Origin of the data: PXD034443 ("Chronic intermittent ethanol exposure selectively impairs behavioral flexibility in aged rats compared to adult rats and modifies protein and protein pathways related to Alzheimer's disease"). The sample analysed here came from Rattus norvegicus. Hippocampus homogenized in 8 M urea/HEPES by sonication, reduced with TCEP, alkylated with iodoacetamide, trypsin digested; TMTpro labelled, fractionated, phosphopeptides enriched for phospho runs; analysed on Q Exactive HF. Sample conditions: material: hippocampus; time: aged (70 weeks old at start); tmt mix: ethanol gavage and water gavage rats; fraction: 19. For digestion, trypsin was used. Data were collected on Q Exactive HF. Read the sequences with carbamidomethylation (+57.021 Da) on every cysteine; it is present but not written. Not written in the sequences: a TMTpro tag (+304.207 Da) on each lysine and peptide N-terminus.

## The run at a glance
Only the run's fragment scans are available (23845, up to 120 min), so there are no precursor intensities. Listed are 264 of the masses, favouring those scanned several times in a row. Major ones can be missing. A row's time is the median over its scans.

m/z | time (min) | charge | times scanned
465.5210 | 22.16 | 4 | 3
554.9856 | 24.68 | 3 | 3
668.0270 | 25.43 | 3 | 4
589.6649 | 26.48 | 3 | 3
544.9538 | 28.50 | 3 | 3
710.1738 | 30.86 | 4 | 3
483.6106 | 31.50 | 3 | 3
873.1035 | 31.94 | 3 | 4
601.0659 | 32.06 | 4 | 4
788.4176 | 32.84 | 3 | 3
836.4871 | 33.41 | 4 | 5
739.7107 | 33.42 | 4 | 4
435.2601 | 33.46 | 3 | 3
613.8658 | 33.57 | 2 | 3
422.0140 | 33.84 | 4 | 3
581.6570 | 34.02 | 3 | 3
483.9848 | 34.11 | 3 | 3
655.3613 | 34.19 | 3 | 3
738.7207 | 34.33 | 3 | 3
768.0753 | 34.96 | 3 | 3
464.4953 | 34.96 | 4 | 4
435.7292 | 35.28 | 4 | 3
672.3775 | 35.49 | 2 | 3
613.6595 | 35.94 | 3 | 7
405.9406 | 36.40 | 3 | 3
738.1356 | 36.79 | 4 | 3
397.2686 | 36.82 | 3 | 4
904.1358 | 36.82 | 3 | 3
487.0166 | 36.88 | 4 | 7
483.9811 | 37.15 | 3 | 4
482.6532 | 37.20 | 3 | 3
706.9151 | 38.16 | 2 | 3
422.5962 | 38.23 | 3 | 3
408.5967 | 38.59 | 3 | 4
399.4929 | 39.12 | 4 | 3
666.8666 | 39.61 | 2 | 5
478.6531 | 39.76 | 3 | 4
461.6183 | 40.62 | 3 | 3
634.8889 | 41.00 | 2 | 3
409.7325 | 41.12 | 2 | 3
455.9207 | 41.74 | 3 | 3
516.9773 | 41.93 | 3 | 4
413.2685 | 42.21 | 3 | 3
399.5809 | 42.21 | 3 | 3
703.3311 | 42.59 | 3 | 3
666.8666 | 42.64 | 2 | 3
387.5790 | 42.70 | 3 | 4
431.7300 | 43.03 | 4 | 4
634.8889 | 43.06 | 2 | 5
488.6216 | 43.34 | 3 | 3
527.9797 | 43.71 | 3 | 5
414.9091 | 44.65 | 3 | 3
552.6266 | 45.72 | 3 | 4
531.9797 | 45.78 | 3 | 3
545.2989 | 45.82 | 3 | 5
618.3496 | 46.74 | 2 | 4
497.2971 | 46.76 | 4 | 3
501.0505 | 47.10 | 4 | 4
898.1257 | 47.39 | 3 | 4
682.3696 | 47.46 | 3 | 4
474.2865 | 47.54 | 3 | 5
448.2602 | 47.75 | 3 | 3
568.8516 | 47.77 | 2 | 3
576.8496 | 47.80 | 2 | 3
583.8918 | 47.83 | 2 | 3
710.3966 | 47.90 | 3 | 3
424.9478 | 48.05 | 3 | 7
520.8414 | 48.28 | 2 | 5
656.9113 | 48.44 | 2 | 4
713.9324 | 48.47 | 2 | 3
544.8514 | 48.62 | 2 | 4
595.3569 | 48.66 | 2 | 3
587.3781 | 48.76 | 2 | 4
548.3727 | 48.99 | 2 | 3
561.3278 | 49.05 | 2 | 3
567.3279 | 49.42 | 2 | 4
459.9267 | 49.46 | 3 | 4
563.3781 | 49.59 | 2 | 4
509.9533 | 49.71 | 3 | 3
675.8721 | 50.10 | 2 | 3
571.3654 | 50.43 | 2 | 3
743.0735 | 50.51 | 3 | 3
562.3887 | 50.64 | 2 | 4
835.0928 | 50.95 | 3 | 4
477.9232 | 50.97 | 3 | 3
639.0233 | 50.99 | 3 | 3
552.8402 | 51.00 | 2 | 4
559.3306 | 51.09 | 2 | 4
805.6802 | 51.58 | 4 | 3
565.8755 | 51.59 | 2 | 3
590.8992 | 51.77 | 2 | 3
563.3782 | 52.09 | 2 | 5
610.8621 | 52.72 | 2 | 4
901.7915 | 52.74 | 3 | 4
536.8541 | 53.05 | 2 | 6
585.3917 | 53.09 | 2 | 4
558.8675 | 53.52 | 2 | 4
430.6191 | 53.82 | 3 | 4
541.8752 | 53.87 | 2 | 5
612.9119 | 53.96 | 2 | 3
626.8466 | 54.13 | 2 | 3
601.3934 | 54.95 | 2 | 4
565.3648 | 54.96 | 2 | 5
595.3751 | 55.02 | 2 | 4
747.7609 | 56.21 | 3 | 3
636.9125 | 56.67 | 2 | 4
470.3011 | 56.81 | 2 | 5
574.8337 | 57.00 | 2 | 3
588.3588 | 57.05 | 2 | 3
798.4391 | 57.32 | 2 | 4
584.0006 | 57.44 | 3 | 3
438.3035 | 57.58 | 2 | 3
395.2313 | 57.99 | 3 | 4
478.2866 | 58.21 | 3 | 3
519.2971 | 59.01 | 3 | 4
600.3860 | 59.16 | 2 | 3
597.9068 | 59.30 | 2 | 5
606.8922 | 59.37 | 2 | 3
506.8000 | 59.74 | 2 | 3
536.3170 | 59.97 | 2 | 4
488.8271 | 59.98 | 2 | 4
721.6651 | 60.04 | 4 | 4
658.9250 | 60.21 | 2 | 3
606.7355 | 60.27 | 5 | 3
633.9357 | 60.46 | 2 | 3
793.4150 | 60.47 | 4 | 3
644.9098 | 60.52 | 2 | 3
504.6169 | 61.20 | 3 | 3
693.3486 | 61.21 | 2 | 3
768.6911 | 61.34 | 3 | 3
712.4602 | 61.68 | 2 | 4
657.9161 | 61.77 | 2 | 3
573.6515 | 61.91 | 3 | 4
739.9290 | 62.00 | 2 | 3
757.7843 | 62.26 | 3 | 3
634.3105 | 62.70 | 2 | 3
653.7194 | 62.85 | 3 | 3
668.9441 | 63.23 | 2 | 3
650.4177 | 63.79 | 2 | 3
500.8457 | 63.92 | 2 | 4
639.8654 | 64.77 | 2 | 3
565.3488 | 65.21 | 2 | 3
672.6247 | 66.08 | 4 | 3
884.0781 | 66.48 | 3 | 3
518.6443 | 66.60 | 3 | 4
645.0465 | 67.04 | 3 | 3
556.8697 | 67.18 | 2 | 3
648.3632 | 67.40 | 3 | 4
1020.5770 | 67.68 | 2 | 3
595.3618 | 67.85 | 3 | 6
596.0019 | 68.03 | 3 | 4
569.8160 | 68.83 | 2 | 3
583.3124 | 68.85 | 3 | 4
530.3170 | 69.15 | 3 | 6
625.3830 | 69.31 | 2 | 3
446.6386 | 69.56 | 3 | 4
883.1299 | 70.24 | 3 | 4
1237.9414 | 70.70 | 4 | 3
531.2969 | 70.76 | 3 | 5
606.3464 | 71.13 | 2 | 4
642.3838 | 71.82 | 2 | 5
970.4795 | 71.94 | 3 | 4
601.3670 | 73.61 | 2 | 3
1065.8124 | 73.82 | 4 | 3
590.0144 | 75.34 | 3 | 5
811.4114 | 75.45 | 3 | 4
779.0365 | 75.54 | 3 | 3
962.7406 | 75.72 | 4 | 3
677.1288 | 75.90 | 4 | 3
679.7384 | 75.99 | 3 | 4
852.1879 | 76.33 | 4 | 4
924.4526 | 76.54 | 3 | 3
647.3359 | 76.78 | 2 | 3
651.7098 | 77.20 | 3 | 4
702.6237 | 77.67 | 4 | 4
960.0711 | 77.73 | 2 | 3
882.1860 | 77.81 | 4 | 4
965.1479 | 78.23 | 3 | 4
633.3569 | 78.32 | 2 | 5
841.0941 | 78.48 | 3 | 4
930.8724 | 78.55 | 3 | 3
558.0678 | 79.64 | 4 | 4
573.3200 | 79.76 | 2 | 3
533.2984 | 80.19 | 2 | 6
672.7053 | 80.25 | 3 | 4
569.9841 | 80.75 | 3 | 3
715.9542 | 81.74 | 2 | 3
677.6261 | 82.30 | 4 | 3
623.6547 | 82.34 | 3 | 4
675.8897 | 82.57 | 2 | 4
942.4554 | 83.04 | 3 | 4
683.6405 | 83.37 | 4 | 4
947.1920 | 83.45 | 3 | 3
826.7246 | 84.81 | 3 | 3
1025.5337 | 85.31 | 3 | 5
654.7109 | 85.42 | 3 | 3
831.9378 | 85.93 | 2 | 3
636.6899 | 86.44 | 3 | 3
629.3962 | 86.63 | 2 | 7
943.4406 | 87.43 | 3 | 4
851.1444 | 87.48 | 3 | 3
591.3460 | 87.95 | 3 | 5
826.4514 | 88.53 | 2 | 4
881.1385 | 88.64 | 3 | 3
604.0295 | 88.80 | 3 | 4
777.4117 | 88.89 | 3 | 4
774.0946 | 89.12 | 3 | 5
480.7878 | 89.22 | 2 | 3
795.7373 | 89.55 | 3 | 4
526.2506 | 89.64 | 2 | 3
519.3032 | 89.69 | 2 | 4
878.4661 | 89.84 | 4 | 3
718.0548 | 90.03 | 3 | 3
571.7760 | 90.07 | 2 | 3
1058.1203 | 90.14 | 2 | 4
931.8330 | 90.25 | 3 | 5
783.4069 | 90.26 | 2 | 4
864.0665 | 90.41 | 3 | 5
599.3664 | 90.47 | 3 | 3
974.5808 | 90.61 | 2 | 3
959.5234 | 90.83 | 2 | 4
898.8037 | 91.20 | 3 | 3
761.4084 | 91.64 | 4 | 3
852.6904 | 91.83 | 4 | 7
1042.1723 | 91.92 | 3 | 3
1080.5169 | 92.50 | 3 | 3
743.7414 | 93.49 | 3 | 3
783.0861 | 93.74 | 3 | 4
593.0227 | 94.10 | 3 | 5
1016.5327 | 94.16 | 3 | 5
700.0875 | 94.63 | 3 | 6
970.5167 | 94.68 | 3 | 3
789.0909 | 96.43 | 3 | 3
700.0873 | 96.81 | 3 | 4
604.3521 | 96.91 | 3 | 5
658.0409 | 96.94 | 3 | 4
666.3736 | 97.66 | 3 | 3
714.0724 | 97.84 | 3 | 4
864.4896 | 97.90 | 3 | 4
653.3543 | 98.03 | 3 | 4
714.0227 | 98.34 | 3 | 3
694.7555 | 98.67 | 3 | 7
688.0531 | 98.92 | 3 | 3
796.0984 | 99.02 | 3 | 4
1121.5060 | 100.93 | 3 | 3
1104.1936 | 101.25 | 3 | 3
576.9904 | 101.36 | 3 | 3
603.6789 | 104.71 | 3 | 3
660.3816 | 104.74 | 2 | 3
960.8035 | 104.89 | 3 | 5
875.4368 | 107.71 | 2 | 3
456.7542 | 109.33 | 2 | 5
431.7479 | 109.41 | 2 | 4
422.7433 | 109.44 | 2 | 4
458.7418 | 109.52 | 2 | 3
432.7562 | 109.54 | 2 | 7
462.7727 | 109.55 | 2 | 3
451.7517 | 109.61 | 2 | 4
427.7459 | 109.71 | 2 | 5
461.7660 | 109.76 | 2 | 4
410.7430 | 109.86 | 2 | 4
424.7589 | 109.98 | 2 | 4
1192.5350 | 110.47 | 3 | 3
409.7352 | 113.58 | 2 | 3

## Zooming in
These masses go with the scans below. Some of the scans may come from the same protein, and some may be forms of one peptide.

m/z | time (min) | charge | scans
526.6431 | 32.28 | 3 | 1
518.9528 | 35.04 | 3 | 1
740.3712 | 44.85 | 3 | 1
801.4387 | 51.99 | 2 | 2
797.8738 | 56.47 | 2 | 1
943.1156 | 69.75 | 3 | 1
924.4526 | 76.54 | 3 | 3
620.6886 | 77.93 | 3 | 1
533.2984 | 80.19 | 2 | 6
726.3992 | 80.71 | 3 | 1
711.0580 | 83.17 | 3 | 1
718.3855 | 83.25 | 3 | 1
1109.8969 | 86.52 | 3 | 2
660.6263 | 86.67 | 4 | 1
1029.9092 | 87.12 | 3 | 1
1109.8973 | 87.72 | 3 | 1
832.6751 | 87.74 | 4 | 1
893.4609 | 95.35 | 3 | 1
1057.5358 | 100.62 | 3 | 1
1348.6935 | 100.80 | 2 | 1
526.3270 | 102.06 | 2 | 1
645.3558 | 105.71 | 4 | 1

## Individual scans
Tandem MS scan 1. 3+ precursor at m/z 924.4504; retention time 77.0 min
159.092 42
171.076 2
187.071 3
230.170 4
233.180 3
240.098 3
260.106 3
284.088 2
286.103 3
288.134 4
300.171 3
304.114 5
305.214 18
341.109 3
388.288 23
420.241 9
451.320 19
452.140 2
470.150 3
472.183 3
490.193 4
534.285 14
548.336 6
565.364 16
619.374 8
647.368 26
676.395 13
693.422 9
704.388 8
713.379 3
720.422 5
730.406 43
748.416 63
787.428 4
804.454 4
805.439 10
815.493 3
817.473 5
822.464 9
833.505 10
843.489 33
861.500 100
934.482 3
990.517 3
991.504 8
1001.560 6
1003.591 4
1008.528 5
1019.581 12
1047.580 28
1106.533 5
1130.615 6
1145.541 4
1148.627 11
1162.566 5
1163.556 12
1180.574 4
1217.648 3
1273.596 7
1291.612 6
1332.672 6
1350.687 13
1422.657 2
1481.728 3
Candidates: unknown

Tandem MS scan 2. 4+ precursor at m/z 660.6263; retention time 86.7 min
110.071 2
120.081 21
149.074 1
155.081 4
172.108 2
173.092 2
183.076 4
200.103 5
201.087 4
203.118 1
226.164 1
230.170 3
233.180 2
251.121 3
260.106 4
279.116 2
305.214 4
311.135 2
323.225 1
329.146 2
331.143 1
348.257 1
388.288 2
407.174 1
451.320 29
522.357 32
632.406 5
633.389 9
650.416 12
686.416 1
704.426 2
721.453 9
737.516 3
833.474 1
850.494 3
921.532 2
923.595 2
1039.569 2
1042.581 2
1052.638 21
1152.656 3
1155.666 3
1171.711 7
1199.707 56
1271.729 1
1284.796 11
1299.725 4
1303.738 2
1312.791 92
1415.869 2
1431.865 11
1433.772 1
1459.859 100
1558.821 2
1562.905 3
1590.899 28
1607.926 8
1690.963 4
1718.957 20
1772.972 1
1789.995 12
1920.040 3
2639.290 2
Candidates: {"KWEFIFMQAEAQAK": "confident"}
Protein: Regulator of G-protein signaling 7 (Rgs7, P49803)
Peaks accounted for:
110.071 2 ?
120.081 21 imm F
149.074 1 ?
155.081 4 ?
172.108 2 int. QA-28
173.092 2 int. AE-28
183.076 4 int. AE-18
200.103 5 int. QA
201.087 4 int. AE
203.118 1 ?
226.164 1 y1^2
230.170 3 ?
233.180 2 ?
251.121 3 int. FM-28
260.106 4 int. MQ
279.116 2 int. FM
305.214 4 whole tag
311.135 2 int. QAE-18
323.225 1 ?
329.146 2 int. QAE
331.143 1 int. MQA
348.257 1 ?
388.288 2 ?
407.174 1 int. FMQ
451.320 29 y1
522.357 32 y2
632.406 5 y3-18
633.389 9 y3-17
650.416 12 y3
686.416 1 ?
704.426 2 y4-17
721.453 9 y4
737.516 3 b1
833.474 1 y5-17
850.494 3 y5
921.532 2 y6
923.595 2 b2
1039.569 2 ?
1042.581 2 ?
1052.638 21 b3
1152.656 3 ?
1155.666 3 ?
1171.711 7 a4
1199.707 56 b4
1271.729 1 ?
1284.796 11 a5
1299.725 4 ?
1303.738 2 ?
1312.791 92 b5
1415.869 2 ?
1431.865 11 a6
1433.772 1 ?
1459.859 100 b6
1558.821 2 ?
1562.905 3 a7
1590.899 28 b7
1607.926 8 ?
1690.963 4 a8
1718.957 20 b8
1772.972 1 b9-17
1789.995 12 b9
1920.040 3 ?
2639.290 2 ?

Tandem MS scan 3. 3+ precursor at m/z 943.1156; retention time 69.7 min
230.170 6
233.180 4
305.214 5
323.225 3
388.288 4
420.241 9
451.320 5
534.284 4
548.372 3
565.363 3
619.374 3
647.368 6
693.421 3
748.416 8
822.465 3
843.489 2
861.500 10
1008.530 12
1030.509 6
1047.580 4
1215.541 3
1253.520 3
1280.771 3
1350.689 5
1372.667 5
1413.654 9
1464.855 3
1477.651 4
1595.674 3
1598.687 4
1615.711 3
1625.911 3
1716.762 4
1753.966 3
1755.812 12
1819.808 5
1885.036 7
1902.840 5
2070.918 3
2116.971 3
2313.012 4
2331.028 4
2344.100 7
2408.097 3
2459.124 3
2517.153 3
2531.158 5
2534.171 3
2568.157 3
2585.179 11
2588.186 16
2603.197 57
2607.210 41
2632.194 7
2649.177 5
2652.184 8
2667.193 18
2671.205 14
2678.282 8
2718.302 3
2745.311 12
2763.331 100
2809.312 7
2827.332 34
Candidates: {"DNLTLWTSDM(ox)QGDGEEQNK plus a sodium ion in place of a proton (+21.982 Da), site not determined": "fairly confident"}
Protein: 14-3-3 protein epsilon (Ywhae, P62260)
Peaks accounted for:
230.170 6 ?
233.180 4 ?
305.214 5 whole tag
323.225 3 ?
388.288 4 ?
420.241 9 b1
451.320 5 y1
534.284 4 b2
548.372 3 ?
565.363 3 y2
619.374 3 a3
647.368 6 b3
693.421 3 y3
748.416 8 b4
822.465 3 y4
843.489 2 b5-18
861.500 10 b5
1008.530 12 y6
1030.509 6 ?
1047.580 4 b6
1215.541 3 ?
1253.520 3 ?
1280.771 3 ?
1350.689 5 b9
1372.667 5 ?
1413.654 9 y10-64
1464.855 3 ?
1477.651 4 y10
1595.674 3 ?
1598.687 4 ?
1615.711 3 y12-64
1625.911 3 ?
1716.762 4 y13-64
1753.966 3 ?
1755.812 12 b13-64
1819.808 5 b13
1885.036 7 ?
1902.840 5 y14-64
2070.918 3 b16-64
2116.971 3 y16-64
2313.012 4 b18-64
2331.028 4 ?
2344.100 7 y18-64
2408.097 3 y18
2459.124 3 ?
2517.153 3 ?
2531.158 5 ?
2534.171 3 ?
2568.157 3 ?
2585.179 11 ?
2588.186 16 ?
2603.197 57 ?
2607.210 41 ?
2632.194 7 ?
2649.177 5 ?
2652.184 8 ?
2667.193 18 ?
2671.205 14 ?
2678.282 8 ?
2718.302 3 ?
2745.311 12 ?
2763.331 100 ?
2809.312 7 ?
2827.332 34 parent

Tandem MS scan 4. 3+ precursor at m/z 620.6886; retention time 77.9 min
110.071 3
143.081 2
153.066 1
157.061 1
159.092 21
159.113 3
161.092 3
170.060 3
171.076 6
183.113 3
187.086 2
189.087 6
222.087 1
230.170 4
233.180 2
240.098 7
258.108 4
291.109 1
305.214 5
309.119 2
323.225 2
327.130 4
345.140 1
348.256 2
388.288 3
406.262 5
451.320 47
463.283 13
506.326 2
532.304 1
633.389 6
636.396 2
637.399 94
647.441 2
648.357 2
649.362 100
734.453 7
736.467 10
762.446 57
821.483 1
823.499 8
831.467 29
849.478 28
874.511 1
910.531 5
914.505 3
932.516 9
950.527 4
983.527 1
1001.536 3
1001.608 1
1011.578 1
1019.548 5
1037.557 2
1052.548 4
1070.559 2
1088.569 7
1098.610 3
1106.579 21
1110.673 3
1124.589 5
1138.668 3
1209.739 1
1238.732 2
Candidates: {"TGWISTSSVWK": "confident"}
Protein: Isoleucine--tRNA ligase, mitochondrial (Iars2, A0A0G2K261)
Peaks accounted for:
110.071 3 ?
143.081 2 ?
153.066 1 ?
157.061 1 ?
159.092 21 imm W
159.113 3 ?
161.092 3 int. ST-28
170.060 3 ?
171.076 6 int. ST-18
183.113 3 ?
187.086 2 ?
189.087 6 int. ST
222.087 1 ?
230.170 4 ?
233.180 2 ?
240.098 7 ?
258.108 4 ?
291.109 1 ?
305.214 5 whole tag
309.119 2 ?
323.225 2 ?
327.130 4 ?
345.140 1 ?
348.256 2 ?
388.288 3 ?
406.262 5 b1
451.320 47 y1
463.283 13 b2
506.326 2 ?
532.304 1 ?
633.389 6 ?
636.396 2 ?
637.399 94 y2
647.441 2 ?
648.357 2 ?
649.362 100 b3
734.453 7 a4
736.467 10 y3
762.446 57 b4
821.483 1 a5
823.499 8 y4
831.467 29 b5-18
849.478 28 b5
874.511 1 ?
910.531 5 y5
914.505 3 ?
932.516 9 b6-18
950.527 4 b6
983.527 1 ?
1001.536 3 ?
1001.608 1 ?
1011.578 1 y6
1019.548 5 b7-18
1037.557 2 b7
1052.548 4 ?
1070.559 2 ?
1088.569 7 ?
1098.610 3 y7
1106.579 21 b8-18
1110.673 3 ?
1124.589 5 b8
1138.668 3 ?
1209.739 1 ?
1238.732 2 ?

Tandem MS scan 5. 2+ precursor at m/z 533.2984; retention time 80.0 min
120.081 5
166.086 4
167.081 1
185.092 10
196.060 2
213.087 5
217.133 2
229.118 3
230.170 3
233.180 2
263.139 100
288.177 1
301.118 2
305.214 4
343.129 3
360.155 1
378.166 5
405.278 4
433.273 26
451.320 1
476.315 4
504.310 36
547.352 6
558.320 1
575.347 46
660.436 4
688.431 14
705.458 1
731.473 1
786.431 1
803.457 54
Candidates: no peptide assigned

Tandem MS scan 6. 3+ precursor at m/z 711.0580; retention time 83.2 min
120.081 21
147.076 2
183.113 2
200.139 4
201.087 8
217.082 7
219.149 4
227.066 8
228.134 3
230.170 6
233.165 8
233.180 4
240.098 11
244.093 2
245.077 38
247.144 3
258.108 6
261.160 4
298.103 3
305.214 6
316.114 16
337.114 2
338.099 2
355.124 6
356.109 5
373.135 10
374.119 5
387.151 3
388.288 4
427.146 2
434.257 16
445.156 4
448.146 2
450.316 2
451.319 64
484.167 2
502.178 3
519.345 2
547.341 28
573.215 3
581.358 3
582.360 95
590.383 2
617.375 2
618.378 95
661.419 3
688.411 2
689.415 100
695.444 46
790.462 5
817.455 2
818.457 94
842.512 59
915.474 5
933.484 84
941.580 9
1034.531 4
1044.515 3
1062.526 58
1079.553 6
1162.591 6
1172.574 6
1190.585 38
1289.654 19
Candidates: {"ELAAEDEQVFLMK": "confident"}
Protein: Cytoplasmic dynein 1 light intermediate chain 2 (Dync1li2, Q62698)
Peaks accounted for:
120.081 21 imm F
147.076 2 ?
183.113 2 ?
200.139 4 int. QV-28
201.087 8 int. AE
217.082 7 int. ED-28
219.149 4 int. VF-28
227.066 8 int. ED-18
228.134 3 int. QV
230.170 6 ?
233.165 8 int. FL-28
233.180 4 ?
240.098 11 int. EQ-18
244.093 2 ?
245.077 38 int. ED
247.144 3 int. VF
258.108 6 int. EQ
261.160 4 int. FL
298.103 3 int. AED-18
305.214 6 whole tag
316.114 16 int. AED
337.114 2 ?
338.099 2 ?
355.124 6 int. DEQ-18
356.109 5 int. EDE-18
373.135 10 int. DEQ
374.119 5 int. EDE
387.151 3 int. AAED
388.288 4 ?
427.146 2 ?
434.257 16 b1
445.156 4 int. AEDE
448.146 2 ?
450.316 2 ?
451.319 64 y1
484.167 2 ?
502.178 3 int. EDEQ
519.345 2 a2
547.341 28 b2
573.215 3 ?
581.358 3 ?
582.360 95 y2
590.383 2 a3
617.375 2 ?
618.378 95 b3
661.419 3 a4
688.411 2 ?
689.415 100 b4
695.444 46 y3
790.462 5 a5
817.455 2 ?
818.457 94 b5
842.512 59 y4
915.474 5 b6-18
933.484 84 b6
941.580 9 y5
1034.531 4 a7
1044.515 3 b7-18
1062.526 58 b7
1079.553 6 ?
1162.591 6 a8
1172.574 6 b8-18
1190.585 38 b8
1289.654 19 b9

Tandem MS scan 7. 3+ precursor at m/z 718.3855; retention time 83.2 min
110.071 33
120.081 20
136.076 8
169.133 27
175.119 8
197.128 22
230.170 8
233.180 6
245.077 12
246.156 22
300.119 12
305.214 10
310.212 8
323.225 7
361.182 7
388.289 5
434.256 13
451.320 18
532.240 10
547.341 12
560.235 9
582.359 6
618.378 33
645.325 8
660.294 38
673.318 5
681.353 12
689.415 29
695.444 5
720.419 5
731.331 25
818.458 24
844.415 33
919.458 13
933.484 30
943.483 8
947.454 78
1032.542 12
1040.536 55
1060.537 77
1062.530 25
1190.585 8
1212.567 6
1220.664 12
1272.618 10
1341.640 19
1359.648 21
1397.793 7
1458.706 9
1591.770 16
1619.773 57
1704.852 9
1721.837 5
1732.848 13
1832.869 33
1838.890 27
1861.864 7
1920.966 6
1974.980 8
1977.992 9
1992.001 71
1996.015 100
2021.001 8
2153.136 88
Against scan 6, this peptide measures about 21.98 Da heavier. Recurring here: that scan's b2, b3, b4, b5, b6, y1, y2 and y3. Moved by the same mass: that scan's b8 to 1212.567.
Candidates: {"ELAAEDEQVFLMK with a sodium ion in place of a proton (+21.982 Da); the site is not settled": "fairly confident"}
Protein: Cytoplasmic dynein 1 light intermediate chain 2 (Dync1li2, Q62698)
Peaks accounted for:
110.071 33 ?
120.081 20 imm F
136.076 8 ?
169.133 27 ?
175.119 8 ?
197.128 22 ?
230.170 8 ?
233.180 6 ?
245.077 12 ?
246.156 22 ?
300.119 12 ?
305.214 10 whole tag
310.212 8 ?
323.225 7 ?
361.182 7 ?
388.289 5 ?
434.256 13 b1
451.320 18 y1
532.240 10 ?
547.341 12 b2
560.235 9 ?
582.359 6 y2
618.378 33 b3
645.325 8 ?
660.294 38 ?
673.318 5 ?
681.353 12 ?
689.415 29 b4
695.444 5 y3
720.419 5 ?
731.331 25 ?
818.458 24 b5
844.415 33 ?
919.458 13 ?
933.484 30 b6
943.483 8 ?
947.454 78 ?
1032.542 12 ?
1040.536 55 ?
1060.537 77 ?
1062.530 25 ?
1190.585 8 ?
1212.567 6 b8
1220.664 12 y7
1272.618 10 ?
1341.640 19 ?
1359.648 21 ?
1397.793 7 ?
1458.706 9 b10
1591.770 16 ?
1619.773 57 ?
1704.852 9 ?
1721.837 5 ?
1732.848 13 ?
1832.869 33 ?
1838.890 27 ?
1861.864 7 ?
1920.966 6 ?
1974.980 8 ?
1977.992 9 ?
1992.001 71 ?
1996.015 100 ?
2021.001 8 ?
2153.136 88 parent

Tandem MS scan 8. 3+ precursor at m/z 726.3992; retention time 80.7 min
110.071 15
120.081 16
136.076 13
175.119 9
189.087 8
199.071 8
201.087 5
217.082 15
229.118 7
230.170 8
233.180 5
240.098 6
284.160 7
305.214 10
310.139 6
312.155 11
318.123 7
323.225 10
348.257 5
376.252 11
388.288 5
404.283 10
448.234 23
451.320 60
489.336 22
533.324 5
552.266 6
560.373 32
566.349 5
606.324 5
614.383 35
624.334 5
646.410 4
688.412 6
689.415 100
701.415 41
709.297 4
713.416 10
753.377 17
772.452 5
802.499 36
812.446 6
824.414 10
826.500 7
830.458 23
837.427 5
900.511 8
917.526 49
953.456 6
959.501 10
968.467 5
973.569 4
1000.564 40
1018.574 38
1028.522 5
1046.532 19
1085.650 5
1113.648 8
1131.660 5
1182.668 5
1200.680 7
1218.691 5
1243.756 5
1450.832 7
Candidates: {"AIAELDTLSEESYK": "confident"}
Protein: 14-3-3 protein epsilon (Ywhae, P62260) (or a close relative)
Peaks accounted for:
110.071 15 ?
120.081 16 ?
136.076 13 imm Y
175.119 9 ?
189.087 8 int. DT-28
199.071 8 int. DT-18
201.087 5 int. AE
217.082 15 int. DT
229.118 7 int. LD
230.170 8 ?
233.180 5 ?
240.098 6 ?
284.160 7 ?
305.214 10 whole tag
310.139 6 ?
312.155 11 ?
318.123 7 ?
323.225 10 ?
348.257 5 a1
376.252 11 b1
388.288 5 ?
404.283 10 ?
448.234 23 ?
451.320 60 y1
489.336 22 b2
533.324 5 ?
552.266 6 ?
560.373 32 b3
566.349 5 ?
606.324 5 ?
614.383 35 y2
624.334 5 ?
646.410 4 ?
688.412 6 ?
689.415 100 b4
701.415 41 y3
709.297 4 ?
713.416 10 ?
753.377 17 ?
772.452 5 ?
802.499 36 b5
812.446 6 y4-18
824.414 10 ?
826.500 7 ?
830.458 23 y4
837.427 5 ?
900.511 8 ?
917.526 49 b6
953.456 6 ?
959.501 10 y5
968.467 5 ?
973.569 4 ?
1000.564 40 b7-18
1018.574 38 b7
1028.522 5 y6-18
1046.532 19 y6
1085.650 5 ?
1113.648 8 b8-18
1131.660 5 b8
1182.668 5 ?
1200.680 7 b9-18
1218.691 5 b9
1243.756 5 ?
1450.832 7 ?

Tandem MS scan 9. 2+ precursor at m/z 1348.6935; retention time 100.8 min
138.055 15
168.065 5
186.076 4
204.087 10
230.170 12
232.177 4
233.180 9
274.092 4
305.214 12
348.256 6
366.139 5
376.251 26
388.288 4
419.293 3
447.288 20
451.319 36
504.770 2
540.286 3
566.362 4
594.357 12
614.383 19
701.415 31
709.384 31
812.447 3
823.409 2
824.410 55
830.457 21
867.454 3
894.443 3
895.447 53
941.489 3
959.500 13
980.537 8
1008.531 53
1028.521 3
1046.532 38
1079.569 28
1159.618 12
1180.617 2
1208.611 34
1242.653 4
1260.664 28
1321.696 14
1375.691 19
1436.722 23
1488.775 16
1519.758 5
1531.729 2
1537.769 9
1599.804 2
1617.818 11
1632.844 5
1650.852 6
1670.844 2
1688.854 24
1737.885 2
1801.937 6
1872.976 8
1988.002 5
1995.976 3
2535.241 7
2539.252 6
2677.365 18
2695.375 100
Compared with scan 8, the neutral mass is about 519.20 Da heavier. Shared peaks include that scan's b1, y1, y2, y3, y4, y5 and y6. Shifted by that mass: that scan's b2 to 1008.531 (b7 here), b3 to 1079.569 (b8 here), b4 to 1208.611 (b9 here), b5 to 1321.696 (b10 here), b6 to 1436.722 (b11 here).
Candidates: {"AAFDDAIAELDTLSEESYK": "confident"}
Protein: 14-3-3 protein epsilon (Ywhae, P62260)
Peaks accounted for:
138.055 15 ?
168.065 5 ?
186.076 4 ?
204.087 10 ?
230.170 12 ?
232.177 4 ?
233.180 9 ?
274.092 4 ?
305.214 12 whole tag
348.256 6 a1
366.139 5 ?
376.251 26 b1
388.288 4 ?
419.293 3 a2
447.288 20 b2
451.319 36 y1
504.770 2 ?
540.286 3 ?
566.362 4 a3
594.357 12 b3
614.383 19 y2
701.415 31 y3
709.384 31 b4
812.447 3 y4-18
823.409 2 ?
824.410 55 b5
830.457 21 y4
867.454 3 a6
894.443 3 ?
895.447 53 b6
941.489 3 y5-18
959.500 13 y5
980.537 8 a7
1008.531 53 b7
1028.521 3 y6-18
1046.532 38 y6
1079.569 28 b8
1159.618 12 y7
1180.617 2 a9
1208.611 34 b9
1242.653 4 y8-18
1260.664 28 y8
1321.696 14 b10
1375.691 19 y9
1436.722 23 b11
1488.775 16 y10
1519.758 5 b12-18
1531.729 2 ?
1537.769 9 b12
1599.804 2 y11-18
1617.818 11 y11
1632.844 5 b13-18
1650.852 6 b13
1670.844 2 y12-18
1688.854 24 y12
1737.885 2 b14
1801.937 6 y13
1872.976 8 y14
1988.002 5 y15
1995.976 3 b16
2535.241 7 ?
2539.252 6 ?
2677.365 18 ?
2695.375 100 ?

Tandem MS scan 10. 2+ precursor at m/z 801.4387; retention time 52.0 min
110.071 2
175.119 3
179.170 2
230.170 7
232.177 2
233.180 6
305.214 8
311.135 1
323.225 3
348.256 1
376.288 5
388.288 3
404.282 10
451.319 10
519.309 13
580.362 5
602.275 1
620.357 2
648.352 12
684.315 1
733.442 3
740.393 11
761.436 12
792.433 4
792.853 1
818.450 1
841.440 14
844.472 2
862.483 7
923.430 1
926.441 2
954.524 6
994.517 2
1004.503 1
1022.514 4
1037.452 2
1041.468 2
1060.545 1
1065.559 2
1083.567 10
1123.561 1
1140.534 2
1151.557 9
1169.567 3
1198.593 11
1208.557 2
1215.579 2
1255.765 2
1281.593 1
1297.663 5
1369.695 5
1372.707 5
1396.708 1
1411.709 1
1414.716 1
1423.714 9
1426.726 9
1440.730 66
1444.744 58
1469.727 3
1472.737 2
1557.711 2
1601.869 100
Candidates: {"VDELTCEK": "confident"}
Protein: C-Jun-amino-terminal kinase-interacting protein 4 (Spag9, A0A0G2K6E8)
Peaks accounted for:
110.071 2 ?
175.119 3 ?
179.170 2 ?
230.170 7 ?
232.177 2 ?
233.180 6 ?
305.214 8 whole tag
311.135 1 ?
323.225 3 ?
348.256 1 ?
376.288 5 a1
388.288 3 ?
404.282 10 b1
451.319 10 y1
519.309 13 b2
580.362 5 y2
602.275 1 ?
620.357 2 a3
648.352 12 b3
684.315 1 ?
733.442 3 a4
740.393 11 y3
761.436 12 b4
792.433 4 parent-18^2
792.853 1 ?
818.450 1 ?
841.440 14 y4
844.472 2 b5-18
862.483 7 b5
923.430 1 ?
926.441 2 ?
954.524 6 y5
994.517 2 a6
1004.503 1 b6-18
1022.514 4 b6
1037.452 2 ?
1041.468 2 ?
1060.545 1 ?
1065.559 2 y6-18
1083.567 10 y6
1123.561 1 a7
1140.534 2 ?
1151.557 9 b7
1169.567 3 ?
1198.593 11 y7
1208.557 2 ?
1215.579 2 ?
1255.765 2 ?
1281.593 1 ?
1297.663 5 ?
1369.695 5 ?
1372.707 5 ?
1396.708 1 ?
1411.709 1 ?
1414.716 1 ?
1423.714 9 ?
1426.726 9 ?
1440.730 66 ?
1444.744 58 ?
1469.727 3 ?
1472.737 2 ?
1557.711 2 ?
1601.869 100 parent

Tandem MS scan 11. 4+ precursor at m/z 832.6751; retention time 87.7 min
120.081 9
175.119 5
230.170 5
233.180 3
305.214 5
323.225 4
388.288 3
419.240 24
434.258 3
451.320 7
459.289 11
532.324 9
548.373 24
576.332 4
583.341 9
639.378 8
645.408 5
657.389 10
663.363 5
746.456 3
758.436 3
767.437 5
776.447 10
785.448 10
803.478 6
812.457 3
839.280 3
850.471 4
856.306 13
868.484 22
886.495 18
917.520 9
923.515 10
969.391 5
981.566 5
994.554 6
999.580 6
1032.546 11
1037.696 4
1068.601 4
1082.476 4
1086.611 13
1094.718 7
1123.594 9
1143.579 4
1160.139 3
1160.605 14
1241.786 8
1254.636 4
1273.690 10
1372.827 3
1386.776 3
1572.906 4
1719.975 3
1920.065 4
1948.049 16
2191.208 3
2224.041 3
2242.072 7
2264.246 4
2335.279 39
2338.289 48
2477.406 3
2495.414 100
Candidates: {"PGPTQTLSPN(deam)GENNNDIIQDNGTIIPFR": "tentative", "PGPTQTLSPNGEN(deam)NNDIIQDNGTIIPFR": "doubtful", "PGPTQTLSPNGENN(deam)NDIIQDNGTIIPFR": "doubtful", "PGPTQTLSPNGENNN(deam)DIIQDNGTIIPFR": "doubtful"}
Protein: Microtubule-associated protein RP/EB family member 2 (Mapre2, Q3B8Q0)
Fragments explained for the first candidate:
120.081 9 imm F
175.119 5 y1
230.170 5 ?
233.180 3 ?
305.214 5 whole tag
323.225 4 ?
388.288 3 ?
419.240 24 y3
434.258 3 ?
451.320 7 ?
459.289 11 b2
532.324 9 y4
548.373 24 ?
576.332 4 ?
583.341 9 ?
639.378 8 b4-18
645.408 5 y5
657.389 10 b4
663.363 5 ?
746.456 3 y6
758.436 3 ?
767.437 5 b5-18
776.447 10 ?
785.448 10 b5
803.478 6 y7
812.457 3 ?
839.280 3 ?
850.471 4 ?
856.306 13 ?
868.484 22 b6-18
886.495 18 b6
917.520 9 y8
923.515 10 ?
969.391 5 ?
981.566 5 b7-18
994.554 6 ?
999.580 6 b7
1032.546 11 y9
1037.696 4 ?
1068.601 4 b8-18
1082.476 4 ?
1086.611 13 b8
1094.718 7 ?
1123.594 9 ?
1143.579 4 y10-17
1160.139 3 ?
1160.605 14 y10
1241.786 8 ?
1254.636 4 ?
1273.690 10 y11
1372.827 3 ?
1386.776 3 y12
1572.906 4 ?
1719.975 3 ?
1920.065 4 ?
1948.049 16 ?
2191.208 3 ?
2224.041 3 ?
2242.072 7 y20
2264.246 4 ?
2335.279 39 ?
2338.289 48 ?
2477.406 3 ?
2495.414 100 ?

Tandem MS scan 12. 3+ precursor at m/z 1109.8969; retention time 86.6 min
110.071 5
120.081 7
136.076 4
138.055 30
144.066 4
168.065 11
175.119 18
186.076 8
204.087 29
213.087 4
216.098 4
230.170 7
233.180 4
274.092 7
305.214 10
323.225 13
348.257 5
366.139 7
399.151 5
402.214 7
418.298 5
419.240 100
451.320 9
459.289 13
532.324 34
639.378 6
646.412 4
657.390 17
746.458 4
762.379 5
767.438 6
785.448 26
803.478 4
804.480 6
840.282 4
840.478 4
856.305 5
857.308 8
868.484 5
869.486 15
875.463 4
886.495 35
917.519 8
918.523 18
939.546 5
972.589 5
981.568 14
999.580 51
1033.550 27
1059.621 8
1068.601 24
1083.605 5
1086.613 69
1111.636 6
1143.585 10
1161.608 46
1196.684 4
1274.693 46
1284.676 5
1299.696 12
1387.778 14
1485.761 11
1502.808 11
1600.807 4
Candidates: {"PGPTQTLSPNGENNNDIIQ(deam)DNGTIIPFR": "doubtful", "PGPTQTLSPNGENNNDIIQDN(deam)GTIIPFR": "doubtful"}
These differ only in where the modification sits.
Protein: Microtubule-associated protein RP/EB family member 2 (Mapre2, Q3B8Q0), if the peptide is right
Fragments explained for the first candidate:
110.071 5 ?
120.081 7 imm F
136.076 4 ?
138.055 30 ?
144.066 4 ?
168.065 11 ?
175.119 18 y1
186.076 8 ?
204.087 29 ?
213.087 4 ?
216.098 4 ?
230.170 7 ?
233.180 4 ?
274.092 7 ?
305.214 10 whole tag
323.225 13 ?
348.257 5 ?
366.139 7 ?
399.151 5 ?
402.214 7 y3-17
418.298 5 ?
419.240 100 y3
451.320 9 ?
459.289 13 b2
532.324 34 y4
639.378 6 b4-18
646.412 4 ?
657.390 17 b4
746.458 4 y6
762.379 5 ?
767.438 6 b5-18
785.448 26 b5
803.478 4 y7
804.480 6 ?
840.282 4 ?
840.478 4 ?
856.305 5 ?
857.308 8 ?
868.484 5 b6-18
869.486 15 ?
875.463 4 ?
886.495 35 b6
917.519 8 y8
918.523 18 ?
939.546 5 ?
972.589 5 ?
981.568 14 b7-18
999.580 51 b7
1033.550 27 ?
1059.621 8 ?
1068.601 24 b8-18
1083.605 5 ?
1086.613 69 b8
1111.636 6 ?
1143.585 10 y10-18
1161.608 46 ?
1196.684 4 ?
1274.693 46 ?
1284.676 5 ?
1299.696 12 ?
1387.778 14 ?
1485.761 11 y13-17
1502.808 11 ?
1600.807 4 ?

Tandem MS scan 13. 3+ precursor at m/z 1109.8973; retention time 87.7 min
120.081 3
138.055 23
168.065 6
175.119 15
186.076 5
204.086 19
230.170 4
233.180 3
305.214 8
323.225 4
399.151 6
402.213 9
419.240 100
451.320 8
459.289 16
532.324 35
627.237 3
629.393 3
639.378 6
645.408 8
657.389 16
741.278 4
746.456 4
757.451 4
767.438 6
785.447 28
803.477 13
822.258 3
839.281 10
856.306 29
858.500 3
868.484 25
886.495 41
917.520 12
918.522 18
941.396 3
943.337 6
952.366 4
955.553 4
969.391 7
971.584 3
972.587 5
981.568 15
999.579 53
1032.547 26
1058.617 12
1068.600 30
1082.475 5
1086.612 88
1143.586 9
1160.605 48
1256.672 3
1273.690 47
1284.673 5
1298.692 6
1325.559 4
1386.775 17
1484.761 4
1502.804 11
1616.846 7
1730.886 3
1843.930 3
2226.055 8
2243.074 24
Candidates: {"PGPTQTLSPN(deam)GENNNDIIQDNGTIIPFR": "fairly confident", "GPPTQTLSPN(deam)GENNNDIIQDNGTIIPFR": "doubtful"}
These differ by one swap of neighbours.
Protein: Microtubule-associated protein RP/EB family member 2 (Mapre2, Q3B8Q0)
Fragments explained for the first candidate:
120.081 3 imm F
138.055 23 ?
168.065 6 ?
175.119 15 y1
186.076 5 ?
204.086 19 ?
230.170 4 ?
233.180 3 ?
305.214 8 whole tag
323.225 4 ?
399.151 6 int. PN(deam)GE
402.213 9 y3-17
419.240 100 y3
451.320 8 ?
459.289 16 b2
532.324 35 y4
627.237 3 int. PN(deam)GENN
629.393 3 a4
639.378 6 b4-18
645.408 8 y5
657.389 16 b4
741.278 4 ?
746.456 4 y6
757.451 4 a5
767.438 6 b5-18
785.447 28 b5
803.477 13 y7
822.258 3 ?
839.281 10 ?
856.306 29 ?
858.500 3 a6
868.484 25 b6-18
886.495 41 b6
917.520 12 y8
918.522 18 ?
941.396 3 ?
943.337 6 ?
952.366 4 ?
955.553 4 ?
969.391 7 ?
971.584 3 a7
972.587 5 ?
981.568 15 b7-18
999.579 53 b7
1032.547 26 y9
1058.617 12 a8
1068.600 30 b8-18
1082.475 5 ?
1086.612 88 b8
1143.586 9 y10-17
1160.605 48 y10
1256.672 3 y11-17
1273.690 47 y11
1284.673 5 ?
1298.692 6 b10
1325.559 4 ?
1386.775 17 y12
1484.761 4 b12
1502.804 11 ?
1616.846 7 ?
1730.886 3 ?
1843.930 3 y16
2226.055 8 ?
2243.074 24 ?

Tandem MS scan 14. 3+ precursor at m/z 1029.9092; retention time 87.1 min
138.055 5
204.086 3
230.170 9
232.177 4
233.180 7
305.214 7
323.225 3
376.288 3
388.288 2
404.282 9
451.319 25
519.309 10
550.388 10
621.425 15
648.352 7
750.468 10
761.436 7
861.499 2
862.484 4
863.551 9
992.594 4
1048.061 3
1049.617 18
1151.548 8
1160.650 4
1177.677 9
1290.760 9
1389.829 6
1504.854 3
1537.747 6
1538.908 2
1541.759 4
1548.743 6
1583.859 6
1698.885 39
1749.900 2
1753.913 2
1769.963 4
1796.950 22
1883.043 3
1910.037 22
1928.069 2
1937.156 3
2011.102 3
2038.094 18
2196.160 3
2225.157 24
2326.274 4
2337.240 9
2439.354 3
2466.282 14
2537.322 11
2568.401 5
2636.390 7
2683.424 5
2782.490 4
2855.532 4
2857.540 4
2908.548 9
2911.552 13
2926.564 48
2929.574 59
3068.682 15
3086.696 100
Against scan 10, this peptide measures about 1485.84 Da heavier. Recurring here: that scan's b1, b2, b3, b4, b5, b7 and y1.
Candidates: {"VDELTCEKDVLQGELEAVK": "confident"}
Protein: C-Jun-amino-terminal kinase-interacting protein 4 (Spag9, A0A0G2K6E8)
Peaks accounted for:
138.055 5 ?
204.086 3 ?
230.170 9 ?
232.177 4 ?
233.180 7 ?
305.214 7 whole tag
323.225 3 ?
376.288 3 a1
388.288 2 ?
404.282 9 b1
451.319 25 y1
519.309 10 b2
550.388 10 y2
621.425 15 y3
648.352 7 b3
750.468 10 y4
761.436 7 b4
861.499 2 ?
862.484 4 b5
863.551 9 y5
992.594 4 y6
1048.061 3 ?
1049.617 18 y7
1151.548 8 b7
1160.650 4 y8-17
1177.677 9 y8
1290.760 9 y9
1389.829 6 y10
1504.854 3 y11
1537.747 6 ?
1538.908 2 ?
1541.759 4 ?
1548.743 6 ?
1583.859 6 b8
1698.885 39 b9
1749.900 2 ?
1753.913 2 ?
1769.963 4 ?
1796.950 22 ?
1883.043 3 ?
1910.037 22 ?
1928.069 2 ?
1937.156 3 y12
2011.102 3 ?
2038.094 18 ?
2196.160 3 ?
2225.157 24 b14
2326.274 4 ?
2337.240 9 ?
2439.354 3 ?
2466.282 14 ?
2537.322 11 ?
2568.401 5 ?
2636.390 7 ?
2683.424 5 ?
2782.490 4 ?
2855.532 4 ?
2857.540 4 ?
2908.548 9 ?
2911.552 13 ?
2926.564 48 ?
2929.574 59 ?
3068.682 15 ?
3086.696 100 ?

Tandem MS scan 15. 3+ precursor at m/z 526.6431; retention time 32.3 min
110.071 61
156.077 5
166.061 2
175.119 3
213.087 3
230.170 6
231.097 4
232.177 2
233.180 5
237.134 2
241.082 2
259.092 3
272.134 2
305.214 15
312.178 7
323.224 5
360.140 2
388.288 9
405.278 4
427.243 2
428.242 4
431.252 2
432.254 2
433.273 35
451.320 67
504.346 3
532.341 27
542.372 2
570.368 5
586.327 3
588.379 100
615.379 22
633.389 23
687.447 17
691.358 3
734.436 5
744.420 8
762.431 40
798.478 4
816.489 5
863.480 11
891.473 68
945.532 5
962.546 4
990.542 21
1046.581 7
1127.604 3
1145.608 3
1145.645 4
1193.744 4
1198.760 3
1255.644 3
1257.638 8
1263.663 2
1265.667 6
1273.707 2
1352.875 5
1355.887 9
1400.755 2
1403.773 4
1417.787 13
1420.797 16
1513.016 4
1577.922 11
Candidates: {"QVTEEVHK": "confident"}
Protein: Nucleoprotein TPR (Tpr, F1MA98)
Peaks accounted for:
110.071 61 imm H
156.077 5 ?
166.061 2 ?
175.119 3 ?
213.087 3 int. TE-18
230.170 6 ?
231.097 4 int. TE
232.177 2 ?
233.180 5 ?
237.134 2 int. VH
241.082 2 int. EE-18
259.092 3 int. EE
272.134 2 ?
305.214 15 whole tag
312.178 7 ?
323.224 5 ?
360.140 2 int. TEE
388.288 9 ?
405.278 4 a1
427.243 2 ?
428.242 4 ?
431.252 2 ?
432.254 2 ?
433.273 35 b1
451.320 67 y1
504.346 3 a2
532.341 27 b2
542.372 2 ?
570.368 5 y2-18
586.327 3 ?
588.379 100 y2
615.379 22 b3-18
633.389 23 b3
687.447 17 y3
691.358 3 ?
734.436 5 a4
744.420 8 b4-18
762.431 40 b4
798.478 4 y4-18
816.489 5 y4
863.480 11 a5
891.473 68 b5
945.532 5 y5
962.546 4 a6
990.542 21 b6
1046.581 7 y6
1127.604 3 b7
1145.608 3 ?
1145.645 4 y7
1193.744 4 ?
1198.760 3 ?
1255.644 3 ?
1257.638 8 ?
1263.663 2 ?
1265.667 6 ?
1273.707 2 ?
1352.875 5 ?
1355.887 9 ?
1400.755 2 ?
1403.773 4 ?
1417.787 13 ?
1420.797 16 ?
1513.016 4 ?
1577.922 11 parent

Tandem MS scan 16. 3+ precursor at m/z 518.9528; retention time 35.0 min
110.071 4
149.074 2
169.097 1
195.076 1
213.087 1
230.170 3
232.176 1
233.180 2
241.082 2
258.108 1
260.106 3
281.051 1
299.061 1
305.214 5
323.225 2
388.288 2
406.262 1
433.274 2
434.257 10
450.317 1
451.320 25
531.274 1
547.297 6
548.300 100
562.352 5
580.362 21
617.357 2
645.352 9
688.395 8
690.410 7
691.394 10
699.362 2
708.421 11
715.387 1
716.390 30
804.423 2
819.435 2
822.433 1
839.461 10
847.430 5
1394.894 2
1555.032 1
Candidates: {"ENPAMQEK": "confident"}
Protein: C-Jun-amino-terminal kinase-interacting protein 4 (Spag9, A0A0G2K6E8)
Peaks accounted for:
110.071 4 ?
149.074 2 ?
169.097 1 int. PA
195.076 1 ?
213.087 1 ?
230.170 3 ?
232.176 1 ?
233.180 2 ?
241.082 2 ?
258.108 1 int. QE
260.106 3 int. MQ
281.051 1 ?
299.061 1 ?
305.214 5 whole tag
323.225 2 ?
388.288 2 ?
406.262 1 a1
433.274 2 ?
434.257 10 b1
450.317 1 ?
451.320 25 y1
531.274 1 b2-17
547.297 6 ?
548.300 100 b2
562.352 5 y2-18
580.362 21 y2
617.357 2 a3
645.352 9 b3
688.395 8 a4
690.410 7 y3-18
691.394 10 y3-17
699.362 2 b4-17
708.421 11 y3
715.387 1 ?
716.390 30 b4
804.423 2 ?
819.435 2 a5
822.433 1 y4-17
839.461 10 y4
847.430 5 b5
1394.894 2 ?
1555.032 1 ?

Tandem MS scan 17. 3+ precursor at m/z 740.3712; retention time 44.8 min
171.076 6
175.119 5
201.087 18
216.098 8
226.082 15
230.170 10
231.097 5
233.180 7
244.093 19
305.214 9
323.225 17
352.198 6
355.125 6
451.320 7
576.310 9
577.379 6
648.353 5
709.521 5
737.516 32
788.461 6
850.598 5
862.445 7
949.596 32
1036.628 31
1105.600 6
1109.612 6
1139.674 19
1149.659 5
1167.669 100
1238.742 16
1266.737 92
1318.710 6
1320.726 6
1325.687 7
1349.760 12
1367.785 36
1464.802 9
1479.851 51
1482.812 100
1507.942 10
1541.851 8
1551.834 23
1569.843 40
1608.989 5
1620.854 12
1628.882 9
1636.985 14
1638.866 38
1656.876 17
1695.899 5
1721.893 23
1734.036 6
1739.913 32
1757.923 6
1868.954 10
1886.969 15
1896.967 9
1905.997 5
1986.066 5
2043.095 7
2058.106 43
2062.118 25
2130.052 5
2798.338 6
Candidates: {"KPDSMVTN(deam)SSTENEA": "confident"}
Protein: Cytoplasmic dynein 1 light intermediate chain 2 (Dync1li2, Q62698)
Peaks accounted for:
171.076 6 ?
175.119 5 ?
201.087 18 y2-18
216.098 8 int. EN-28
226.082 15 int. EN-18
230.170 10 ?
231.097 5 int. TE
233.180 7 ?
244.093 19 int. EN
305.214 9 whole tag
323.225 17 ?
352.198 6 ?
355.125 6 ?
451.320 7 ?
576.310 9 ?
577.379 6 ?
648.353 5 ?
709.521 5 a1
737.516 32 b1
788.461 6 ?
850.598 5 ?
862.445 7 ?
949.596 32 b3
1036.628 31 b4
1105.600 6 ?
1109.612 6 ?
1139.674 19 a5
1149.659 5 b5-18
1167.669 100 b5
1238.742 16 a6
1266.737 92 b6
1318.710 6 ?
1320.726 6 ?
1325.687 7 ?
1349.760 12 ?
1367.785 36 b7
1464.802 9 b8-18
1479.851 51 ?
1482.812 100 b8
1507.942 10 ?
1541.851 8 a9
1551.834 23 b9-18
1569.843 40 b9
1608.989 5 ?
1620.854 12 ?
1628.882 9 a10
1636.985 14 ?
1638.866 38 b10-18
1656.876 17 b10
1695.899 5 ?
1721.893 23 ?
1734.036 6 ?
1739.913 32 b11-18
1757.923 6 b11
1868.954 10 b12-18
1886.969 15 b12
1896.967 9 ?
1905.997 5 ?
1986.066 5 ?
2043.095 7 ?
2058.106 43 ?
2062.118 25 ?
2130.052 5 b14
2798.338 6 ?

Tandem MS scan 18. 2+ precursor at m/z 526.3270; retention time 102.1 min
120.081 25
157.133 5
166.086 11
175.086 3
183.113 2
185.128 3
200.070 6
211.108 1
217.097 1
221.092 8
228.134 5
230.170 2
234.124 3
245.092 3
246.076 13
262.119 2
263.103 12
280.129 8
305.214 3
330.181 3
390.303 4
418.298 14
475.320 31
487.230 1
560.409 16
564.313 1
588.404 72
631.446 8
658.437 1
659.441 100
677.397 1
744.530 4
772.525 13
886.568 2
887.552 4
Candidates: {"LGLALNF": "confident"}
Protein: 14-3-3 protein epsilon (Ywhae, P62260) (or a close relative)
Peaks accounted for:
120.081 25 imm F
157.133 5 int. LA-28
166.086 11 y1
175.086 3 ?
183.113 2 ?
185.128 3 int. LA
200.070 6 ?
211.108 1 ?
217.097 1 ?
221.092 8 ?
228.134 5 int. LN
230.170 2 ?
234.124 3 ?
245.092 3 ?
246.076 13 ?
262.119 2 y2-18
263.103 12 y2-17
280.129 8 y2
305.214 3 whole tag
330.181 3 ?
390.303 4 a1
418.298 14 b1
475.320 31 b2
487.230 1 ?
560.409 16 a3
564.313 1 ?
588.404 72 b3
631.446 8 a4
658.437 1 ?
659.441 100 b4
677.397 1 ?
744.530 4 a5
772.525 13 b5
886.568 2 b6
887.552 4 ?

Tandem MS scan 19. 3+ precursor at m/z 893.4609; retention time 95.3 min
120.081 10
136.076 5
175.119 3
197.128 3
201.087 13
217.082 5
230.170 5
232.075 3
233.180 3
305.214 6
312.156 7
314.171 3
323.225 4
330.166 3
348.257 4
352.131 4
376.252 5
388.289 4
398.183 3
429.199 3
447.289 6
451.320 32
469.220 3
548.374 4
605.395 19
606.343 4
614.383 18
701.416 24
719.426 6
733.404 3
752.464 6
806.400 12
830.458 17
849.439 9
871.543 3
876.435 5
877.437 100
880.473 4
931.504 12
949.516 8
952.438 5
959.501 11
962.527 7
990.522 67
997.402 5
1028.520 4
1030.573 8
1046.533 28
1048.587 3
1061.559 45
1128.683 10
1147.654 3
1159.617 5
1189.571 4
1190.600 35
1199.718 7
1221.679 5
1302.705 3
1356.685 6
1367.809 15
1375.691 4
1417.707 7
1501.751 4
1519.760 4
Candidates: {"AAFD(-h2o)DAIAELDTLSEESYK": "tentative", "AAFDD(-h2o)AIAELDTLSEESYK": "tentative"}
These differ only in where the modification sits.
Protein: 14-3-3 protein epsilon (Ywhae, P62260)
Fragments explained for the first candidate:
120.081 10 imm F
136.076 5 imm Y
175.119 3 ?
197.128 3 ?
201.087 13 int. AE
217.082 5 int. DT
230.170 5 ?
232.075 3 ?
233.180 3 ?
305.214 6 whole tag
312.156 7 int. LDT-18
314.171 3 int. IAE
323.225 4 ?
330.166 3 int. LDT
348.257 4 a1
352.131 4 ?
376.252 5 b1
388.289 4 ?
398.183 3 ?
429.199 3 int. AELD
447.289 6 b2
451.320 32 y1
469.220 3 ?
548.374 4 ?
605.395 19 ?
606.343 4 ?
614.383 18 y2
701.416 24 y3
719.426 6 ?
733.404 3 ?
752.464 6 ?
806.400 12 b5
830.458 17 y4
849.439 9 a6
871.543 3 ?
876.435 5 ?
877.437 100 b6
880.473 4 ?
931.504 12 ?
949.516 8 ?
952.438 5 ?
959.501 11 y5
962.527 7 a7
990.522 67 b7
997.402 5 ?
1028.520 4 y6-18
1030.573 8 ?
1046.533 28 y6
1048.587 3 ?
1061.559 45 b8
1128.683 10 ?
1147.654 3 ?
1159.617 5 y7
1189.571 4 ?
1190.600 35 b9
1199.718 7 ?
1221.679 5 ?
1302.705 3 ?
1356.685 6 ?
1367.809 15 ?
1375.691 4 y9
1417.707 7 ?
1501.751 4 b12-18
1519.760 4 b12

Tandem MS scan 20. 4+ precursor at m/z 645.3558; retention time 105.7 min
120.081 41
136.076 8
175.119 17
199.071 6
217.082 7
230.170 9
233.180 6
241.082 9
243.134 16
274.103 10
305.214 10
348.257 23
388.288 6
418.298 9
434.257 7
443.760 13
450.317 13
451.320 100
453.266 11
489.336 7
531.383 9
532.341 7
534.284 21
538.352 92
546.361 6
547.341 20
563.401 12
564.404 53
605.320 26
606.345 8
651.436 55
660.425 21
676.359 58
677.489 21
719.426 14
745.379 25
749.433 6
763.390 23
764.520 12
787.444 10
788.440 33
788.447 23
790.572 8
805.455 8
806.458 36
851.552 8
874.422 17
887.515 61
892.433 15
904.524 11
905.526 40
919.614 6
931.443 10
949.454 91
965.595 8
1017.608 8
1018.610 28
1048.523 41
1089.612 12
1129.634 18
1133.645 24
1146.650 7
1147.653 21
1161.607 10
Candidates: {"N(deam)NAASEGVLASFFNSLLSK": "tentative", "NN(deam)AASEGVLASFFNSLLSK": "tentative"}
These differ only in where the modification sits.
Protein: Cytoplasmic dynein 1 light intermediate chain 2 (Dync1li2, Q62698)
Fragments explained for the first candidate:
120.081 41 imm F
136.076 8 ?
175.119 17 ?
199.071 6 int. SE-18
217.082 7 int. SE
230.170 9 ?
233.180 6 ?
241.082 9 ?
243.134 16 ?
274.103 10 int. SEG
305.214 10 whole tag
348.257 23 ?
388.288 6 ?
418.298 9 ?
434.257 7 ?
443.760 13 ?
450.317 13 ?
451.320 100 y1
453.266 11 ?
489.336 7 ?
531.383 9 ?
532.341 7 ?
534.284 21 b2
538.352 92 y2
546.361 6 ?
547.341 20 ?
563.401 12 ?
564.404 53 ?
605.320 26 b3
606.345 8 ?
651.436 55 y3
660.425 21 ?
676.359 58 b4
677.489 21 ?
719.426 14 ?
745.379 25 b5-18
749.433 6 ?
763.390 23 b5
764.520 12 y4
787.444 10 ?
788.440 33 ?
788.447 23 ?
790.572 8 ?
805.455 8 ?
806.458 36 ?
851.552 8 y5
874.422 17 b6-18
887.515 61 ?
892.433 15 b6
904.524 11 ?
905.526 40 ?
919.614 6 ?
931.443 10 b7-18
949.454 91 b7
965.595 8 y6
1017.608 8 ?
1018.610 28 ?
1048.523 41 b8
1089.612 12 ?
1129.634 18 ?
1133.645 24 ?
1146.650 7 ?
1147.653 21 ?
1161.607 10 b9

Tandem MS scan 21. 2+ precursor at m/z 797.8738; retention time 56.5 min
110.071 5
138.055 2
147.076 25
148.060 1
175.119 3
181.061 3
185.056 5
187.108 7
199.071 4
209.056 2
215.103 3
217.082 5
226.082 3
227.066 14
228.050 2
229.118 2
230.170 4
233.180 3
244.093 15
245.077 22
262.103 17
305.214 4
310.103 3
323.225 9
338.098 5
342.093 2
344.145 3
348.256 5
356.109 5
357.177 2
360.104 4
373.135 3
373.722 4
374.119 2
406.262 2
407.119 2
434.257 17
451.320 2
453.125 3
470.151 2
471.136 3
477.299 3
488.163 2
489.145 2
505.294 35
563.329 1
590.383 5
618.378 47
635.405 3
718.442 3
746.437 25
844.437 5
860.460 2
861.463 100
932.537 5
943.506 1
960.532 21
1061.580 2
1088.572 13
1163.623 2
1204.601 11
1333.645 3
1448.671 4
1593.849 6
Candidates: {"EALQDVEDEN(deam)Q": "confident"}
Protein: 14-3-3 protein epsilon (Ywhae, P62260)
Peaks accounted for:
110.071 5 ?
138.055 2 ?
147.076 25 y1
148.060 1 ?
175.119 3 ?
181.061 3 ?
185.056 5 ?
187.108 7 int. DV-28
199.071 4 ?
209.056 2 ?
215.103 3 int. DV
217.082 5 ?
226.082 3 ?
227.066 14 ?
228.050 2 ?
229.118 2 int. VE
230.170 4 ?
233.180 3 ?
244.093 15 y2-18
245.077 22 y2-17
262.103 17 y2
305.214 4 whole tag
310.103 3 ?
323.225 9 ?
338.098 5 ?
342.093 2 int. DEN(deam)-18
344.145 3 int. DVE
348.256 5 ?
356.109 5 ?
357.177 2 int. LQD
360.104 4 int. DEN(deam)
373.135 3 y3-18
373.722 4 ?
374.119 2 y3-17
406.262 2 a1
407.119 2 ?
434.257 17 b1
451.320 2 ?
453.125 3 ?
470.151 2 ?
471.136 3 ?
477.299 3 a2
488.163 2 y4-18
489.145 2 y4-17
505.294 35 b2
563.329 1 ?
590.383 5 a3
618.378 47 b3
635.405 3 ?
718.442 3 a4
746.437 25 b4
844.437 5 b5-17
860.460 2 ?
861.463 100 b5
932.537 5 a6
943.506 1 b6-17
960.532 21 b6
1061.580 2 ?
1088.572 13 ?
1163.623 2 ?
1204.601 11 b8
1333.645 3 b9
1448.671 4 b10
1593.849 6 ?

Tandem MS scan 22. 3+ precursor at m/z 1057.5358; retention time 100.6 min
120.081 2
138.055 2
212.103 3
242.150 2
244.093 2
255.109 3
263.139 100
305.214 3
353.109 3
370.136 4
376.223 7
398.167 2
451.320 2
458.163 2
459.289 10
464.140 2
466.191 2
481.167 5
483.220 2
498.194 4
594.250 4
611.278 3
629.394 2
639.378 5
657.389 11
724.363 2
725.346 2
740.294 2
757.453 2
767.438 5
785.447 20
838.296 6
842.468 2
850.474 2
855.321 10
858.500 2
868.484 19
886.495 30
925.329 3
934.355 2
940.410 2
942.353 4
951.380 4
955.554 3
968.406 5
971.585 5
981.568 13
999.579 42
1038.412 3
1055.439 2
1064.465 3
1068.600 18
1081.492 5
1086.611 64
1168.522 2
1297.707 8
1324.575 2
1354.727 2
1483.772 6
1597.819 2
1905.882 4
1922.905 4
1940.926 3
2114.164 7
Relative to scan 13, the neutral mass is about 157.08 Da lighter. Shared peaks include that scan's b2, b4, b5, b6, b7 and b8.
Candidates: {"PGPTQTLSPNGENNNDIIQDNGTIIPF": "confident"}
Protein: Microtubule-associated protein RP/EB family member 2 (Mapre2, Q3B8Q0)
Peaks accounted for:
120.081 2 imm F
138.055 2 ?
212.103 3 int. PN
242.150 2 int. IQ
244.093 2 int. EN
255.109 3 ?
263.139 100 y2
305.214 3 whole tag
353.109 3 ?
370.136 4 ?
376.223 7 y3
398.167 2 int. PNGE
451.320 2 ?
458.163 2 int. NNND
459.289 10 b2
464.140 2 ?
466.191 2 ?
481.167 5 ?
483.220 2 ?
498.194 4 ?
594.250 4 ?
611.278 3 ?
629.394 2 a4
639.378 5 b4-18
657.389 11 b4
724.363 2 ?
725.346 2 ?
740.294 2 ?
757.453 2 a5
767.438 5 b5-18
785.447 20 b5
838.296 6 ?
842.468 2 ?
850.474 2 ?
855.321 10 ?
858.500 2 a6
868.484 19 b6-18
886.495 30 b6
925.329 3 ?
934.355 2 ?
940.410 2 ?
942.353 4 ?
951.380 4 ?
955.554 3 ?
968.406 5 ?
971.585 5 a7
981.568 13 b7-18
999.579 42 b7
1038.412 3 ?
1055.439 2 ?
1064.465 3 ?
1068.600 18 b8-18
1081.492 5 ?
1086.611 64 b8
1168.522 2 ?
1297.707 8 b10
1324.575 2 ?
1354.727 2 b11
1483.772 6 b12
1597.819 2 b13
1905.882 4 ?
1922.905 4 b16-18
1940.926 3 b16
2114.164 7 ?

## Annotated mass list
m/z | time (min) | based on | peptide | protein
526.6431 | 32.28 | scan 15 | QVTEEVHK | Tpr
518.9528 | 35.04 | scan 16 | ENPAMQEK | Spag9
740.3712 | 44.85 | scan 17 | KPDSMVTN(deam)SSTENEA | Dync1li2
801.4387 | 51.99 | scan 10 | VDELTCEK | Spag9
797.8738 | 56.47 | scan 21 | EALQDVEDEN(deam)Q | Ywhae
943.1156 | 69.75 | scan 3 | DNLTLWTSDM(ox)QGDGEEQNK with a sodium ion in place of a proton (+21.982 Da) (unlocalised) | Ywhae
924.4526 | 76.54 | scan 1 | unassigned | -
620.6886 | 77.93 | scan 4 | TGWISTSSVWK | Iars2
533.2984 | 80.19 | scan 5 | unassigned | -
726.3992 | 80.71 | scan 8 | AIAELDTLSEESYK | Ywhae (or a close relative)
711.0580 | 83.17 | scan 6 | ELAAEDEQVFLMK | Dync1li2
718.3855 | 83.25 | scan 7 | ELAAEDEQVFLMK + a sodium ion in place of a proton (+21.982 Da) (site open) | Dync1li2
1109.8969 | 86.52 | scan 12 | PGPTQTLSPNGENNNDIIQ(deam)DNGTIIPFR (only a guess) | Mapre2, if the peptide is right
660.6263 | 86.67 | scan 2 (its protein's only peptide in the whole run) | KWEFIFMQAEAQAK | Rgs7 (rests on one peptide)
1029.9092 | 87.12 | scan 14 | VDELTCEKDVLQGELEAVK | Spag9
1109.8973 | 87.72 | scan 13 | PGPTQTLSPN(deam)GENNNDIIQDNGTIIPFR | Mapre2
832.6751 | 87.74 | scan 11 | PGPTQTLSPN(deam)GENNNDIIQDNGTIIPFR (uncertain) | Mapre2
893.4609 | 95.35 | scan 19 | AAFD(-h2o)DAIAELDTLSEESYK (site uncertain) | Ywhae
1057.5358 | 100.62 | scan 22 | PGPTQTLSPNGENNNDIIQDNGTIIPF | Mapre2
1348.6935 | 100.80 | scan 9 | AAFDDAIAELDTLSEESYK | Ywhae
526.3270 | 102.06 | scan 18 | LGLALNF | Ywhae (or a close relative)
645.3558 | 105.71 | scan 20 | N(deam)NAASEGVLASFFNSLLSK (site uncertain) | Dync1li2

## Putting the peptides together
- Scans 3, 8, 9, 18, 19 and 21: 5 peptides of 14-3-3 protein epsilon (Ywhae, P62260). These scans cover residues 171-177, 197-215 and 226-255 of its 255 residues. 2 of the peptides could also come from a close relative.
- Scans 6, 7, 17 and 20: 3 peptides of Cytoplasmic dynein 1 light intermediate chain 2 (Dync1li2, Q62698). These scans cover residues 353-365, 407-425 and 483-497 of its 497 residues.
- Scans 10, 14 and 16: 3 peptides of C-Jun-amino-terminal kinase-interacting protein 4 (Spag9, A0A0G2K6E8). These scans cover residues 442-460 and 544-551 of its 1352 residues.
- Scans 11, 13 and 22: 2 peptides of Microtubule-associated protein RP/EB family member 2 (Mapre2, Q3B8Q0). These scans cover residues 2-29 of its 326 residues. Scan 12 may belong here too.